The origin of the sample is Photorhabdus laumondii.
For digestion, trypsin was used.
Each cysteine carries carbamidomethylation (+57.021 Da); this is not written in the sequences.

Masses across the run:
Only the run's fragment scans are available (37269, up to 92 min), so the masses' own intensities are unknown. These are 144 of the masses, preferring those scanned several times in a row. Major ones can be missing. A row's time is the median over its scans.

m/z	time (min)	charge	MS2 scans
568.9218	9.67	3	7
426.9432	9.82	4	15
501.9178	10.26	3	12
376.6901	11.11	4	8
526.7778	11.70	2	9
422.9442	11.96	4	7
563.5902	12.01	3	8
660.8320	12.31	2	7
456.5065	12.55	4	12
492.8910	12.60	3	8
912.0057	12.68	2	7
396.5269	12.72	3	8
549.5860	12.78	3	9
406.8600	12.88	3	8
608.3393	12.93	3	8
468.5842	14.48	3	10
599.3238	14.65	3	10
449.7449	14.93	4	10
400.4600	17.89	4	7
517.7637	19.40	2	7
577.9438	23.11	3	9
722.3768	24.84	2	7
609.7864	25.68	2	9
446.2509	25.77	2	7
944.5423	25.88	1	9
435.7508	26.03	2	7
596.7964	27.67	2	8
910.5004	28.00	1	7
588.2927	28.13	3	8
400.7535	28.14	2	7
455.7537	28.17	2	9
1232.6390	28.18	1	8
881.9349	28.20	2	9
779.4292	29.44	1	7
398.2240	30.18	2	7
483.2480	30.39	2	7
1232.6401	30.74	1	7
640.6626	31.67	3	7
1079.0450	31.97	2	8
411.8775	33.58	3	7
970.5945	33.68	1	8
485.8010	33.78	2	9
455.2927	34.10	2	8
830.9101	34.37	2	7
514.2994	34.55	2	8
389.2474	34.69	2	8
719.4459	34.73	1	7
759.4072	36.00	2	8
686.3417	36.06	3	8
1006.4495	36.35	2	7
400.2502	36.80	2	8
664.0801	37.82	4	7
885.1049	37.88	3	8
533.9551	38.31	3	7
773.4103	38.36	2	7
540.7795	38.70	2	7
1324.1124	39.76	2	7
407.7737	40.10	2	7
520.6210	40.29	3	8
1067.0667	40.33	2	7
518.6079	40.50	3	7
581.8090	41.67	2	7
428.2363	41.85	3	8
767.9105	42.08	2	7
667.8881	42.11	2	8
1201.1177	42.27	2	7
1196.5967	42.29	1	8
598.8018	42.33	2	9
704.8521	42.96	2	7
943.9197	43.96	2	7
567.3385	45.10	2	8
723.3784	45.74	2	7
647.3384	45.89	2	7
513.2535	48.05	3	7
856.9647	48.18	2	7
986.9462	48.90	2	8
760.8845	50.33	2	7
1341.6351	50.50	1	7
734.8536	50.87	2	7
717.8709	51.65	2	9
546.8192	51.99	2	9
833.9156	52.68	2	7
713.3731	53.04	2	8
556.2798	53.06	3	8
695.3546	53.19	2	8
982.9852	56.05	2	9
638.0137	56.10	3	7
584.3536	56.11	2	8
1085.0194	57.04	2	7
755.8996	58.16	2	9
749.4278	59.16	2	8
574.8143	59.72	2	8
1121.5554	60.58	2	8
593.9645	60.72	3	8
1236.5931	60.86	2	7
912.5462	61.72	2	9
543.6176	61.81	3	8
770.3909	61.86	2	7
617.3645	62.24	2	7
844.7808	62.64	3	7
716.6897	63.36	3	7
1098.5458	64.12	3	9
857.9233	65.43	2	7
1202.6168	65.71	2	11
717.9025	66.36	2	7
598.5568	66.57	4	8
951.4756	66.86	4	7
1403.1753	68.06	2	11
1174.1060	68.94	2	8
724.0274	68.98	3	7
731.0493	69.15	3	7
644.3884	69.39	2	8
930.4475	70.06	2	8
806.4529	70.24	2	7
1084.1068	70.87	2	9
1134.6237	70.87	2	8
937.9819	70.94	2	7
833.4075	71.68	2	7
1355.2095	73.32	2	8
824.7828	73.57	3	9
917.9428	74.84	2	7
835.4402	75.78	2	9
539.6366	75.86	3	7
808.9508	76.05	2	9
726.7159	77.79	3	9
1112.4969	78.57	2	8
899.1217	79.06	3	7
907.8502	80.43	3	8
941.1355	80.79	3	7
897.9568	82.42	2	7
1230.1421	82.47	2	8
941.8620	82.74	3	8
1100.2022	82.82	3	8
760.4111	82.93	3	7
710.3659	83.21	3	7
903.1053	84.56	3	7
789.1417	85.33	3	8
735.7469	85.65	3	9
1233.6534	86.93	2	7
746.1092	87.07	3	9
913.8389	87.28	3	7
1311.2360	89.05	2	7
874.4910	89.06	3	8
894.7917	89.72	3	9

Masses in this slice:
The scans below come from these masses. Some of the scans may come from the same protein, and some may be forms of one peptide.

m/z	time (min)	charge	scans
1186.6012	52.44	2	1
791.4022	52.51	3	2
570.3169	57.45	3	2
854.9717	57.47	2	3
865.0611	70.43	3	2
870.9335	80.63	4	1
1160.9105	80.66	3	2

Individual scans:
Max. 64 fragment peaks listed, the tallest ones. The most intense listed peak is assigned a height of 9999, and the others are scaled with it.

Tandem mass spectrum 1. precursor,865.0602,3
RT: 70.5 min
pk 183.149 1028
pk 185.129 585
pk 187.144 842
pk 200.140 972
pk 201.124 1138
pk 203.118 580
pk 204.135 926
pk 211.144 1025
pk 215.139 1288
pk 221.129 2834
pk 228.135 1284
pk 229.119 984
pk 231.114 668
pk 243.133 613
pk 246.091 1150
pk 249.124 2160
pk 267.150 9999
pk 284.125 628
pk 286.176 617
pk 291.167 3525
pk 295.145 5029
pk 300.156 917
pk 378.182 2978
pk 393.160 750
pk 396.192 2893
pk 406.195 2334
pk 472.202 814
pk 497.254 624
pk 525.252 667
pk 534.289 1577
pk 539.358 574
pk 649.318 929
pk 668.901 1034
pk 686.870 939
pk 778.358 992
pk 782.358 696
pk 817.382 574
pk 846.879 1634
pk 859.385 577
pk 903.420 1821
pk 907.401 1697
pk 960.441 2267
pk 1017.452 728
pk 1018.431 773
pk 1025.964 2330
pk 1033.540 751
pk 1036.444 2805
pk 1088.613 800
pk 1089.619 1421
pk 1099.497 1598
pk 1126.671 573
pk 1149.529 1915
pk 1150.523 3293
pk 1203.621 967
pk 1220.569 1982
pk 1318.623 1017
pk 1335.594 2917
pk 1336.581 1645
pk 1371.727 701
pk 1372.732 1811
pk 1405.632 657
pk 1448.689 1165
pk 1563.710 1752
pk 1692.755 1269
Fragment annotation: internal AL (185.129), internal NL-CO (200.140), internal DI-CO (201.124), y2 (204.135), internal LE-CO (215.139), internal FT-CO (221.129), internal NL (228.135), internal DI (229.119), internal FT-H2O (231.114), internal LE (243.133), internal MN (246.091), internal FT (249.124), a2 (267.150), y3 (291.167), b2 (295.145), internal IDA (300.156), b3-H2O (378.182), internal FMN (393.160), b3 (396.192), y4 (406.195), internal NLED (472.202), b4-H2O (525.252), y5 (534.289), y6 (649.318), y7 (778.358), y14++ (782.358), y15++ (846.879), prec-NH3+++ (859.385), y16++ (903.420), y8 (907.401), y17++ (960.441), y18-NH3++ (1017.452), y9-H2O (1018.431), y18++ (1025.964), y9 (1036.444), y19++ (1099.497), y10 (1149.529), y11 (1220.569), y12 (1335.594), y12 13C (1336.581), y13 (1448.689), y14 (1563.710), y15 (1692.755)
Peptide call: FFTFMNLEDIDALEEEDKN[Deamidated]SGK (confidence 0.99)
Protein: Tyrosine--tRNA ligase 1 (tyrS1, Q7N3W6)

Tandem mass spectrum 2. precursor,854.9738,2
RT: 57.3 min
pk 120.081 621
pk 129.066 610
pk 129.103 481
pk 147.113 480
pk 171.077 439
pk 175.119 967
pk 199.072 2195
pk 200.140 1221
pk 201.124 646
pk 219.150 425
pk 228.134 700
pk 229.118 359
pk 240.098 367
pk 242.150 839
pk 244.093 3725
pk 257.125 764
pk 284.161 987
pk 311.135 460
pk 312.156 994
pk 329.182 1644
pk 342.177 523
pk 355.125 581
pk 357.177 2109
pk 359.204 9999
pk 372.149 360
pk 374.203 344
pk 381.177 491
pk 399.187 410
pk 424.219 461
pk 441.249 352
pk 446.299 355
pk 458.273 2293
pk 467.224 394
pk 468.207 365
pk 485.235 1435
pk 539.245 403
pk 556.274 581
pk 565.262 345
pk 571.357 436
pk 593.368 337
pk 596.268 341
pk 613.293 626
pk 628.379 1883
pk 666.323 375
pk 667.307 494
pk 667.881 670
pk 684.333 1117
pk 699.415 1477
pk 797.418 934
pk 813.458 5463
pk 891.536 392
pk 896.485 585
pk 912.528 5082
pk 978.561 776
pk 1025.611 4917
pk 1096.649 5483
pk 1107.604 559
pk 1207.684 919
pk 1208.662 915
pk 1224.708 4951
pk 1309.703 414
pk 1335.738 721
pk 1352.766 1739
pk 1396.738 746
Fragment annotation: b2 (129.066), y1 (175.119), internal DL-CO (201.124), internal DL (229.118), internal LQ (242.150), b3 (244.093), internal QQ (257.125), internal VPS (284.161), a4 (329.182), y3-NH3 (342.177), b4 (357.177), y3 (359.204), y4-NH3 (441.249), y4 (458.273), b5-H2O (467.224), b5-NH3 (468.207), b5 (485.235), y5 (571.357), b6-NH3 (596.268), b6 (613.293), y6 (628.379), b7-H2O (666.323), b7-NH3 (667.307), y13-H2O++ (667.881), b7 (684.333), y7 (699.415), b8 (797.418), y8 (813.458), b9 (896.485), y9 (912.528), y10 (1025.611), y11 (1096.649), y12-NH3 (1207.684), y12 (1224.708), y13-NH3 (1335.738), y13 (1352.766)
Peptide call: GADLQQALVNAGLVPSR (confidence 0.99)
Protein: Tyrosine--tRNA ligase 1 (tyrS1, Q7N3W6)

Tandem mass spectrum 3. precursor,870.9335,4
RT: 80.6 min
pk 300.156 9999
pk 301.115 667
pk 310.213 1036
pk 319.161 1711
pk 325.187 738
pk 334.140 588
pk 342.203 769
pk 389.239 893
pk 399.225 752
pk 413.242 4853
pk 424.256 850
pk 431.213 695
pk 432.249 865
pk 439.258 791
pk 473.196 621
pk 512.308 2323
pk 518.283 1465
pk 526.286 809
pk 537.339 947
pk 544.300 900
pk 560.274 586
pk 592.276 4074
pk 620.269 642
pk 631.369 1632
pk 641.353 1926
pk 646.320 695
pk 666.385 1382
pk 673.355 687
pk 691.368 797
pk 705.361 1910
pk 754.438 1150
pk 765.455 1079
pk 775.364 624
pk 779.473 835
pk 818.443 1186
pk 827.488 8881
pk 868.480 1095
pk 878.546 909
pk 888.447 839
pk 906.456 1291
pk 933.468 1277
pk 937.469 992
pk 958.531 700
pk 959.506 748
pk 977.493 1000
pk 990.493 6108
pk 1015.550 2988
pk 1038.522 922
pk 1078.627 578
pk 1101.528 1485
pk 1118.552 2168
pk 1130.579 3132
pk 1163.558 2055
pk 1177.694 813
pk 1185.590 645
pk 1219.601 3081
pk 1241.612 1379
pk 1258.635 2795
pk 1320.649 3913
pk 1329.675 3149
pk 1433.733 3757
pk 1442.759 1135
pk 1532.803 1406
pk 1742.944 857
Fragment annotation: internal QDG (301.115), internal PVI (310.213), internal ADF (334.140), internal VIE (342.203), y3 (389.239), b4 (431.213), internal PVIE (439.258), y4 (518.283), b5-H2O (526.286), b5 (544.300), y5 (631.369), b6-H2O (673.355), b6 (691.368), y7 (827.488), b9-H2O (888.447), b9 (906.456), y8 (958.531), b10 (977.493), y9 (1015.550), y10 (1130.579), b12 (1163.558), y11-NH3 (1241.612), y11 (1258.635), y12 (1329.675), y13 (1442.759)
Peptide call: ITESLFSGAAADLTEADFAQLAQDGMPVIELEK (confidence 0.99)
Protein: Tyrosine--tRNA ligase 1 (tyrS1, Q7N3W6)
Further peaks fit a co-eluting peptide: DLALVEINPLVITTQGDLICLDGK/3 at m/z 870.81, with b3 (300.156), y3 (319.161), b4 (413.242), y4 (432.249), b5 (512.308), y5 (592.276), b6 (641.353), y6 (705.361), b7 (754.438), y7 (818.443), b8 (868.480), y8 (933.468), y9 (990.493), b10 (1078.627), y10 (1118.552), b11 (1177.694), y11 (1219.601), y12 (1320.649), y13 (1433.733), y14 (1532.803), y16 (1742.944)

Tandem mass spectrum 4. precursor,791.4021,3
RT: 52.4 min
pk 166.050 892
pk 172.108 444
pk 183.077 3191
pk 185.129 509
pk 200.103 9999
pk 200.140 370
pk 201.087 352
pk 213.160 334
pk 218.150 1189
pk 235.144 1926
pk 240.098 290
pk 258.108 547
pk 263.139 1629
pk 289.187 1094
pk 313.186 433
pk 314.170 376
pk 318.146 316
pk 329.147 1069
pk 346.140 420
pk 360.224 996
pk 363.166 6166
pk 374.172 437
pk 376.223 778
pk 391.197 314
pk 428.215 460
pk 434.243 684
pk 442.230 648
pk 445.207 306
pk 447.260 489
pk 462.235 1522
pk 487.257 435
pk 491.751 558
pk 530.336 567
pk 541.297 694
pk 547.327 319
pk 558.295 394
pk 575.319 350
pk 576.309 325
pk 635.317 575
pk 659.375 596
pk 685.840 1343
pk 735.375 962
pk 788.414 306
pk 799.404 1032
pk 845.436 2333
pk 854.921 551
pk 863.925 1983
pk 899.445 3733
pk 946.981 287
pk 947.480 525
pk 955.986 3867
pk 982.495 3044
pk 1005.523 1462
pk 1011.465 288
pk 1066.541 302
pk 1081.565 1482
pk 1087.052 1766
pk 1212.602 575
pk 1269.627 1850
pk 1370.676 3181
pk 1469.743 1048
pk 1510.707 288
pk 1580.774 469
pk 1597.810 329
Fragment annotation: a2 (172.108), b2-NH3 (183.077), internal LA (185.129), b2 (200.103), y2-H2O (200.140), internal AE (201.087), internal VL (213.160), y2 (218.150), internal YV-CO (235.144), internal EQ-H2O (240.098), internal EQ (258.108), internal YV (263.139), y3 (289.187), internal GLAA (313.186), internal LAE (314.170), internal AEQ (329.147), b3-NH3 (346.140), y4 (360.224), b3 (363.166), internal YVL (376.223), internal QYV (391.197), internal AEQV (428.215), a4 (434.243), internal LAEQ (442.230), b4-NH3 (445.207), internal YVLA (447.260), b4 (462.235), y10++ (491.751), y6 (530.336), a5 (547.327), b5-NH3 (558.295), b5 (575.319), y13++ (635.317), y7 (659.375), y14++ (685.840), y15++ (735.375), y8 (788.414), y16++ (799.404), y9 (845.436), y17-H2O++ (854.921), y17++ (863.925), y18++ (899.445), y19-H2O++ (946.981), y19-NH3++ (947.480), y19++ (955.986), y10 (982.495), y20++ (1005.523), y11 (1081.565), y21++ (1087.052), y12 (1212.602), y13 (1269.627), y14 (1370.676), y15 (1469.743), y16-NH3 (1580.774), y16 (1597.810)
Peptide call: AQYVLAEQVTGMVHGEEGLAAAK (confidence 0.99)
Protein: Tyrosine--tRNA ligase 1 (tyrS1, Q7N3W6)

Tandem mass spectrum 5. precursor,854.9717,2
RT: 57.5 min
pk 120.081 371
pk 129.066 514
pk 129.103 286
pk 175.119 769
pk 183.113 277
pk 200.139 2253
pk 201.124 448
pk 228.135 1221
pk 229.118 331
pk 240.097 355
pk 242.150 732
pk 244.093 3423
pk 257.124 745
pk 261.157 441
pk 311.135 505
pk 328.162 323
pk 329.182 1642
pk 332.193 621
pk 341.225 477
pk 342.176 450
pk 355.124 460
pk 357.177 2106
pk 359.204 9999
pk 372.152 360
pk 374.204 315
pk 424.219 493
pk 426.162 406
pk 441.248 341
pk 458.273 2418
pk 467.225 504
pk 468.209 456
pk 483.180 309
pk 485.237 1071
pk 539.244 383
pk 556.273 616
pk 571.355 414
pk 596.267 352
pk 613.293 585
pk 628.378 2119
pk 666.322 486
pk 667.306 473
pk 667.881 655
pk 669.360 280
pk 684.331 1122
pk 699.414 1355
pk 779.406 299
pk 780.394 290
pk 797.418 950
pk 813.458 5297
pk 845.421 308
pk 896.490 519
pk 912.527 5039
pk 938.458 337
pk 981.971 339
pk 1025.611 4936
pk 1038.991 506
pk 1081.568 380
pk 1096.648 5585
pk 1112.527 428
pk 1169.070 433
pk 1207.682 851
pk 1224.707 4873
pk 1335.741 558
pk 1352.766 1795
Same precursor as scan 2 and at about the same time. Recurring here: that scan's y6, y7, y8, y9, y10, y11, y12 and y13.
Fragment annotation: b2 (129.066), y1 (175.119), internal DL-CO (201.124), internal DL (229.118), internal LQ (242.150), b3 (244.093), internal QQ (257.124), internal QQA (328.162), a4 (329.182), y3-NH3 (342.176), b4 (357.177), y3 (359.204), y4-NH3 (441.248), y4 (458.273), b5-H2O (467.225), b5-NH3 (468.209), b5 (485.237), y5 (571.355), b6-NH3 (596.267), b6 (613.293), y6 (628.378), b7-H2O (666.322), b7-NH3 (667.306), y13-H2O++ (667.881), b7 (684.331), y7 (699.414), b8-H2O (779.406), b8-NH3 (780.394), b8 (797.418), y8 (813.458), b9 (896.490), y9 (912.527), y10 (1025.611), b11 (1081.568), y11 (1096.648), y12-NH3 (1207.682), y12 (1224.707), y13-NH3 (1335.741), y13 (1352.766)
Peptide call: GADLQQALVNAGLVPSR (confidence 0.99)
Protein: Tyrosine--tRNA ligase 1 (tyrS1, Q7N3W6)

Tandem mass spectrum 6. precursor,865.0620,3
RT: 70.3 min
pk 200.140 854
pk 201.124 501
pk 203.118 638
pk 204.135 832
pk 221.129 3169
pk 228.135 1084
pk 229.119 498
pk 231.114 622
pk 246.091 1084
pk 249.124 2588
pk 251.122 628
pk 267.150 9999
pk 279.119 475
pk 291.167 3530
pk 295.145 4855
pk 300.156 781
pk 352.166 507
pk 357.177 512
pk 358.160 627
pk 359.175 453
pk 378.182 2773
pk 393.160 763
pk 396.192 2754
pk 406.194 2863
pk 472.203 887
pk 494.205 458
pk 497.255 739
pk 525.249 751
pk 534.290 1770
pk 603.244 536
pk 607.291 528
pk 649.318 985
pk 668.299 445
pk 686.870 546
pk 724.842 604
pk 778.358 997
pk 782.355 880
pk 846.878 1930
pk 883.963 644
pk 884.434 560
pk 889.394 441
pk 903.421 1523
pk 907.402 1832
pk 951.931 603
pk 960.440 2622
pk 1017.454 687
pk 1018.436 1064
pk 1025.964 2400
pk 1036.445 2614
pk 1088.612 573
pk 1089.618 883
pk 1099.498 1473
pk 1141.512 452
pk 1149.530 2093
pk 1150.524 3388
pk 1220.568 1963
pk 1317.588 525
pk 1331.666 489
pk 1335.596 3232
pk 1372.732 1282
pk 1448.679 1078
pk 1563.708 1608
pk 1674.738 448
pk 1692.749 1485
The same precursor as scan 1 and at about the same time. Recurring here: scan 1's y14, y14++, y15, y15++, y16++, y17++, y18++ and y19++.
Fragment annotation: internal NL-CO (200.140), internal DI-CO (201.124), y2 (204.135), internal FT-CO (221.129), internal NL (228.135), internal DI (229.119), internal FT-H2O (231.114), internal MN (246.091), internal FT (249.124), internal FM-CO (251.122), a2 (267.150), internal FM (279.119), y3 (291.167), b2 (295.145), internal IDA (300.156), internal NLE (357.177), internal LED (358.160), internal MNL (359.175), b3-H2O (378.182), internal FMN (393.160), b3 (396.192), y4 (406.194), internal NLED (472.203), internal TFMN (494.205), b4-H2O (525.249), y5 (534.290), y6 (649.318), y12++ (668.299), y13++ (724.842), y7 (778.358), y14++ (782.355), y15++ (846.878), y8-H2O (889.394), y16++ (903.421), y8 (907.402), y17-NH3++ (951.931), y17++ (960.440), y18-NH3++ (1017.454), y9-H2O (1018.436), y18++ (1025.964), y9 (1036.445), y19++ (1099.498), y20-NH3++ (1141.512), y10 (1149.530), y11 (1220.568), y12-H2O (1317.588), y12 (1335.596), y13 (1448.679), y14 (1563.708), y15-H2O (1674.738), y15 (1692.749)
Peptide call: FFTFMNLEDIDALEEEDKN[Deamidated]SGK (confidence 0.99)
Protein: Tyrosine--tRNA ligase 1 (tyrS1, Q7N3W6)

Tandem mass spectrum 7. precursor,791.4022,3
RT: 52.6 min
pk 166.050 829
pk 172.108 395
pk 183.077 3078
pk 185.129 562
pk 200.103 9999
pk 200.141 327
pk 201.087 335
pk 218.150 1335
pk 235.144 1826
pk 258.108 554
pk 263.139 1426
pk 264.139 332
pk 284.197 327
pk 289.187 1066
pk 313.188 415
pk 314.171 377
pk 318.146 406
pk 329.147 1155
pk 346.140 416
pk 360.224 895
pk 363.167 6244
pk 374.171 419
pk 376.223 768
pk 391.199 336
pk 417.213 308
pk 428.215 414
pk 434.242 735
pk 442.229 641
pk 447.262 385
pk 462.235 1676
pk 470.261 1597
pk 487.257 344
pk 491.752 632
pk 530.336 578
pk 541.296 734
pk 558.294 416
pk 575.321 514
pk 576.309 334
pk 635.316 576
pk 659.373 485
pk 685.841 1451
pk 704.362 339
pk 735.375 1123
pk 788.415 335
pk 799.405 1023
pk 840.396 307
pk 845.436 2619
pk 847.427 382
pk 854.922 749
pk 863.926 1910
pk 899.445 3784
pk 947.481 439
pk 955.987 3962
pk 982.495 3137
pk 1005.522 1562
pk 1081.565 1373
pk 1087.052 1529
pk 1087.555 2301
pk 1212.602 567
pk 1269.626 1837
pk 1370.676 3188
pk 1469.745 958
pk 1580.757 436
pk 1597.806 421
Same precursor as scan 4 and at about the same time. Shared peaks include scan 4's y15++, y16, y16++, y17++, y18++, y19++, y20++ and y21++.
Fragment annotation: a2 (172.108), b2-NH3 (183.077), internal LA (185.129), b2 (200.103), y2-H2O (200.141), internal AE (201.087), y2 (218.150), internal YV-CO (235.144), internal EQ (258.108), internal YV (263.139), internal YV 13C (264.139), internal VLA (284.197), y3 (289.187), internal GLAA (313.188), internal LAE (314.171), internal AEQ (329.147), b3-NH3 (346.140), y4 (360.224), b3 (363.167), internal YVL (376.223), internal QYV (391.199), internal AEQV (428.215), a4 (434.242), internal LAEQ (442.229), internal YVLA (447.262), b4 (462.235), y10++ (491.752), b5-NH3 (558.294), b5 (575.321), y13++ (635.316), y7 (659.373), y14++ (685.841), y15++ (735.375), y8 (788.415), y16++ (799.405), y9 (845.436), y17-H2O++ (854.922), y17++ (863.926), y18++ (899.445), y19-NH3++ (947.481), y19++ (955.987), y10 (982.495), y20++ (1005.522), y11 (1081.565), y21++ (1087.052), y21++ 13C (1087.555), y12 (1212.602), y13 (1269.626), y14 (1370.676), y15 (1469.745), y16 (1597.806)
Peptide call: AQYVLAEQVTGMVHGEEGLAAAK (confidence 0.99)
Protein: Tyrosine--tRNA ligase 1 (tyrS1, Q7N3W6)

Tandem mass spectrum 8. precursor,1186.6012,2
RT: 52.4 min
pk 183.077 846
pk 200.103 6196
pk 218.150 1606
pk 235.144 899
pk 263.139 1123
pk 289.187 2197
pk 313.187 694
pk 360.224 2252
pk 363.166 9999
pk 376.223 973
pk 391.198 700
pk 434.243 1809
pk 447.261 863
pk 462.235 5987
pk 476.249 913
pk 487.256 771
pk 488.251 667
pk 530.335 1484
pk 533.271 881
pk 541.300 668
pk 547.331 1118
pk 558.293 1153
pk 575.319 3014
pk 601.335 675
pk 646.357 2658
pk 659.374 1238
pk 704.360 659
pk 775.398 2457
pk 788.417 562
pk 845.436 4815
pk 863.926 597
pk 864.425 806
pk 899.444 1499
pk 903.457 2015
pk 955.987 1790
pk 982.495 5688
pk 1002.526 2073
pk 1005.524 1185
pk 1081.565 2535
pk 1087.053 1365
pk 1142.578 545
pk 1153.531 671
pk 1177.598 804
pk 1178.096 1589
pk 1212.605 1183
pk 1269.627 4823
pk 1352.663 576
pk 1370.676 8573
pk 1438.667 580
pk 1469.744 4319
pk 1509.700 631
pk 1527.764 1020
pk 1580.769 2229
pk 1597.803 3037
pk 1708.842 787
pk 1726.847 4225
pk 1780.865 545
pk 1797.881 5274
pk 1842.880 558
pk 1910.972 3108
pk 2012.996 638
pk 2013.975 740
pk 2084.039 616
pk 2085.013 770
The same neutral mass as scan 7, in a different charge state and at about the same time. The peaks in common include that scan's y14, y15, y16, y17++, y18++, y19++, y20++ and y21++.
Fragment annotation: b2-NH3 (183.077), b2 (200.103), y2 (218.150), internal YV-CO (235.144), internal YV (263.139), y3 (289.187), internal GLAA (313.187), y4 (360.224), b3 (363.166), internal YVL (376.223), internal QYV (391.198), a4 (434.243), internal YVLA (447.261), b4 (462.235), y6 (530.335), a5 (547.331), b5-NH3 (558.293), b5 (575.319), b6 (646.357), y7 (659.374), b7 (775.398), y8 (788.417), y9 (845.436), y17++ (863.926), y17++ 13C (864.425), y18++ (899.444), b8 (903.457), y19++ (955.987), y10 (982.495), b9 (1002.526), y20++ (1005.524), y11 (1081.565), y21++ (1087.053), b11-H2O (1142.578), prec-H2O++ (1177.598), prec-NH3++ (1178.096), y12 (1212.605), y13 (1269.627), y14-H2O (1352.663), y14 (1370.676), y15 (1469.744), b14 (1527.764), y16-NH3 (1580.769), y16 (1597.803), y17-H2O (1708.842), y17 (1726.847), y18-NH3 (1780.865), y18 (1797.881), b17 (1842.880), y19 (1910.972)
Peptide call: AQYVLAEQVTGMVHGEEGLAAAK (confidence 0.99)
Protein: Tyrosine--tRNA ligase 1 (tyrS1, Q7N3W6)

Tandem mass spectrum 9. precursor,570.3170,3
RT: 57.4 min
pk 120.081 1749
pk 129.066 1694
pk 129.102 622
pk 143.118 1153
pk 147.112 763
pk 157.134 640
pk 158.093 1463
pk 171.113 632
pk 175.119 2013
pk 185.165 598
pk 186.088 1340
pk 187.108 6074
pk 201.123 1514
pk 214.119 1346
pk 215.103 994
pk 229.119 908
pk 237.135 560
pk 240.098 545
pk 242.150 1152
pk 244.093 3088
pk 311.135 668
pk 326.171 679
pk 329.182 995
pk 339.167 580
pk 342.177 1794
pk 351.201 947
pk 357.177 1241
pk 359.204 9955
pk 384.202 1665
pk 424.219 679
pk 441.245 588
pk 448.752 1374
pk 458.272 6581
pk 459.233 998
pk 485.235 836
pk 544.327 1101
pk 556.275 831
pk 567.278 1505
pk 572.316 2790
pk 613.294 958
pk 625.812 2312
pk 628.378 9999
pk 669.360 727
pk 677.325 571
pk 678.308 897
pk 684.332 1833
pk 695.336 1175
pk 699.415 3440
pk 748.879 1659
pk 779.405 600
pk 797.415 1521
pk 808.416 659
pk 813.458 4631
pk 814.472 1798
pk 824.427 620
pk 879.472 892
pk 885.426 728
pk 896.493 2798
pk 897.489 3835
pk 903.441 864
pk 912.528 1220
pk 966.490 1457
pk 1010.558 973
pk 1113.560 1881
Same neutral mass as scan 5, at another charge and at about the same time. The peaks in common include that scan's b8, y1, y3, y4, y6, y7, y8 and y9.
Fragment annotation: b2 (129.066), internal GL-CO (143.118), y1-NH3 (158.093), internal GL (171.113), y1 (175.119), internal NA (186.088), internal DL-CO (201.123), internal VN (214.119), internal DL (229.119), internal LQ (242.150), b3 (244.093), a4 (329.182), b4-H2O (339.167), y3-NH3 (342.177), b4 (357.177), y3 (359.204), y4-NH3 (441.245), y4 (458.272), b5 (485.235), b6 (613.294), y6 (628.378), b7 (684.332), y7 (699.415), b8-H2O (779.405), b8 (797.415), y8 (813.458), y8 13C (814.472), y9 (912.528)
Peptide call: GADLQQALVNAGLVPSR (confidence 0.99)
Protein: Tyrosine--tRNA ligase 1 (tyrS1, Q7N3W6)
Further peaks fit a co-eluting peptide: DVFVHFSAIQSEGFK/3 at m/z 570.96, with y1 (147.112), b2 (215.103), y3 (351.201), y5 (567.278), y6 (695.336), y7 (808.416), b8 (903.441), y9 (966.490), y10 (1113.560)

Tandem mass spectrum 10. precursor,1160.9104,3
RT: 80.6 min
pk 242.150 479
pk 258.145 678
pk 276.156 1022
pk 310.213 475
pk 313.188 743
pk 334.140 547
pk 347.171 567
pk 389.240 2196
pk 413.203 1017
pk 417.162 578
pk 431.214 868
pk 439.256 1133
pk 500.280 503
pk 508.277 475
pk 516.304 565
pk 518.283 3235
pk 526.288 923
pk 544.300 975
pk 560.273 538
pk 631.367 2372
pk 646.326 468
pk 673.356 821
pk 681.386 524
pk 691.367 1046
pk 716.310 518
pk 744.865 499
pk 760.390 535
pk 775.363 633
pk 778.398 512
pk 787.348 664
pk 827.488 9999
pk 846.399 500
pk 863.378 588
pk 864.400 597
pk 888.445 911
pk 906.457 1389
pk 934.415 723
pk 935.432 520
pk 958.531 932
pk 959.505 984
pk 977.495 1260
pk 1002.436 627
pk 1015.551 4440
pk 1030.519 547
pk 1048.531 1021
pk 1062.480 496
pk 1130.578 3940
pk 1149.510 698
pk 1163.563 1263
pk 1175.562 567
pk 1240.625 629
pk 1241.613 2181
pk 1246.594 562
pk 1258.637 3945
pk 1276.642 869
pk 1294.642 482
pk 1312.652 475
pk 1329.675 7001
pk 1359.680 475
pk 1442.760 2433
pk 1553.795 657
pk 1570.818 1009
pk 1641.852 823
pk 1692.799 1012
The same neutral mass as scan 3, in a different charge state and at about the same time. The peaks in common include scan 3's y5, y7, y8, y9, y10, y11, y12 and y13.
Fragment annotation: internal QL (242.150), y2-H2O (258.145), y2 (276.156), internal PVI (310.213), internal AQL (313.188), internal ADF (334.140), internal FAQ (347.171), y3 (389.240), b4-H2O (413.203), internal TEAD (417.162), b4 (431.214), internal PVIE (439.256), y4-H2O (500.280), y9++ (508.277), a5 (516.304), y4 (518.283), b5-H2O (526.288), b5 (544.300), y5 (631.367), b6-H2O (673.356), internal PVIELE (681.386), b6 (691.367), b7-H2O (760.390), b7 (778.398), y7 (827.488), b9-H2O (888.445), b9 (906.457), y8 (958.531), b10 (977.495), y9 (1015.551), b11-H2O (1030.519), b11 (1048.531), y10 (1130.578), b12 (1163.563), y11-H2O (1240.625), y11-NH3 (1241.613), y11 (1258.637), b13 (1276.642), y12-NH3 (1312.652), y12 (1329.675), b14-H2O (1359.680), y13 (1442.760), y14-NH3 (1553.795), y14 (1570.818), y15 (1641.852), b17 (1692.799)
Peptide call: ITESLFSGAAADLTEADFAQLAQDGMPVIELEK (confidence 0.99)
Protein: Tyrosine--tRNA ligase 1 (tyrS1, Q7N3W6)

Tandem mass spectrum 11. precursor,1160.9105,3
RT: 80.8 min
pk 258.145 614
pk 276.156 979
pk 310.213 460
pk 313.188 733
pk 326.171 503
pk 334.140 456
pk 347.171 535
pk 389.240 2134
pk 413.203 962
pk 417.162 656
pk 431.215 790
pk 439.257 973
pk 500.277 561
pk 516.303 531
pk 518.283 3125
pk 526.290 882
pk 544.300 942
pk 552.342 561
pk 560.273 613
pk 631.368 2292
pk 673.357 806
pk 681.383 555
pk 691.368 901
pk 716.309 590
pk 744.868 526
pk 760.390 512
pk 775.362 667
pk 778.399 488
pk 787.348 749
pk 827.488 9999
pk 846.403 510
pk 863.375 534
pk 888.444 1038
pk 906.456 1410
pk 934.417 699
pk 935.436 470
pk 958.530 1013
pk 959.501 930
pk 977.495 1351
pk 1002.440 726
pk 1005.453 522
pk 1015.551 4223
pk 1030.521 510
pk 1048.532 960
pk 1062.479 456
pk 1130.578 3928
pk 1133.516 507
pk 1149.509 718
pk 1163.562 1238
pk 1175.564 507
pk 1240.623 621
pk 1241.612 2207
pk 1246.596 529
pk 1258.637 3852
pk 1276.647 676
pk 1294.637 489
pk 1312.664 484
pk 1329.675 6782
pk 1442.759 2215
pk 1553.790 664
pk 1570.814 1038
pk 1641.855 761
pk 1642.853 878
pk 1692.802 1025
Same precursor as scan 10 and at about the same time. Shared peaks include scan 10's y8, y9, y10, y11, y12, y13, y14 and y15.
Fragment annotation: y2-H2O (258.145), y2 (276.156), internal PVI (310.213), internal AQL (313.188), b3-H2O (326.171), internal ADF (334.140), internal FAQ (347.171), y3 (389.240), b4-H2O (413.203), internal TEAD (417.162), b4 (431.215), internal PVIE (439.257), y4-H2O (500.277), a5 (516.303), y4 (518.283), b5-H2O (526.290), b5 (544.300), internal PVIEL (552.342), y5 (631.368), b6-H2O (673.357), internal PVIELE (681.383), b6 (691.368), b7-H2O (760.390), b7 (778.399), y7 (827.488), b9-H2O (888.444), b9 (906.456), y8 (958.530), b10 (977.495), y9 (1015.551), b11-H2O (1030.521), b11 (1048.532), y10 (1130.578), b12 (1163.562), y11-H2O (1240.623), y11-NH3 (1241.612), y11 (1258.637), b13 (1276.647), y12 (1329.675), y13 (1442.759), y14-NH3 (1553.790), y14 (1570.814), y15 (1641.855), y15 13C (1642.853), b17 (1692.802)
Peptide call: ITESLFSGAAADLTEADFAQLAQDGMPVIELEK (confidence 0.99)
Protein: Tyrosine--tRNA ligase 1 (tyrS1, Q7N3W6)

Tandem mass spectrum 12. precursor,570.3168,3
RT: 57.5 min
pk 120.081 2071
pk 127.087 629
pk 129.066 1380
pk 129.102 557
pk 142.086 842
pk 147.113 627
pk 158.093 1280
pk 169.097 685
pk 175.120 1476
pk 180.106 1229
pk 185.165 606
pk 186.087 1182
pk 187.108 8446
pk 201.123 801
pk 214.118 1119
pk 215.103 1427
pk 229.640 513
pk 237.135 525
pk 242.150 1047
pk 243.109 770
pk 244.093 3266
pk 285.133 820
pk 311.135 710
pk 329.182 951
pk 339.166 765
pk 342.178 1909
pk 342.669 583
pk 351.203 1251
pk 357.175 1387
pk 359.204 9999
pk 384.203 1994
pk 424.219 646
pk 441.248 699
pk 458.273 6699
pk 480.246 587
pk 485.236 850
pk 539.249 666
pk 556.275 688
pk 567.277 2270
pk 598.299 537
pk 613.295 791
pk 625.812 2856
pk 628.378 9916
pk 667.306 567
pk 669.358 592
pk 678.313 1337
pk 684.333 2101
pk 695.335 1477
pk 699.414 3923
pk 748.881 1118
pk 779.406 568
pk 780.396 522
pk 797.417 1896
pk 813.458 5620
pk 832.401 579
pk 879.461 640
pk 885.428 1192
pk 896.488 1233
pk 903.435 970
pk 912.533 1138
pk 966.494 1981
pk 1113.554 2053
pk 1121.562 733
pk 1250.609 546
Same neutral mass as scan 5, at another charge and at about the same time. The peaks in common include that scan's b9, y1, y3, y4, y6, y7, y8 and y9.
Fragment annotation: b2 (129.066), y1-NH3 (158.093), y1 (175.120), y3++ (180.106), internal NA (186.087), internal VN (214.118), y4++ (229.640), internal LQ (242.150), internal NAG (243.109), b3 (244.093), a4 (329.182), b4-H2O (339.166), y3-NH3 (342.178), b4 (357.175), y3 (359.204), y4-NH3 (441.248), y4 (458.273), b5 (485.236), b6 (613.295), y6 (628.378), b7-NH3 (667.306), b7 (684.333), y7 (699.414), b8-H2O (779.406), b8-NH3 (780.396), b8 (797.417), y8 (813.458), b9-NH3 (879.461), b9 (896.488), y9 (912.533), b12-NH3 (1121.562)
Peptide call: GADLQQALVNAGLVPSR (confidence 0.99)
Protein: Tyrosine--tRNA ligase 1 (tyrS1, Q7N3W6)
Further peaks fit a co-eluting peptide: DVFVHFSAIQSEGFK/3 at m/z 570.96, with y1 (147.113), b2 (215.103), y3 (351.203), y4 (480.246), y5 (567.277), b5 (598.299), y6 (695.335), b7 (832.401), b8 (903.435), y9 (966.494), y10 (1113.554), y11 (1250.609)

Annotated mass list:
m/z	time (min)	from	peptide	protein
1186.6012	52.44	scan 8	AQYVLAEQVTGMVHGEEGLAAAK	tyrS1
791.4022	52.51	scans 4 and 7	AQYVLAEQVTGMVHGEEGLAAAK	tyrS1
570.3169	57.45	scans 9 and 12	GADLQQALVNAGLVPSR	tyrS1
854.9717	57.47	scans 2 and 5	GADLQQALVNAGLVPSR	tyrS1
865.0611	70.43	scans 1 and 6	FFTFMNLEDIDALEEEDKN[Deamidated]SGK	tyrS1
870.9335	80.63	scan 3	ITESLFSGAAADLTEADFAQLAQDGMPVIELEK	tyrS1
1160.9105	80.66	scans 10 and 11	ITESLFSGAAADLTEADFAQLAQDGMPVIELEK	tyrS1

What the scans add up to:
- Scans 1, 2, 3, 4, 5, 6, 7, 8, 9, 10, 11 and 12: 4 peptides of Tyrosine--tRNA ligase 1 (tyrS1, Q7N3W6). These scans cover residues 274-295, 299-321 and 323-372 of its 424 residues.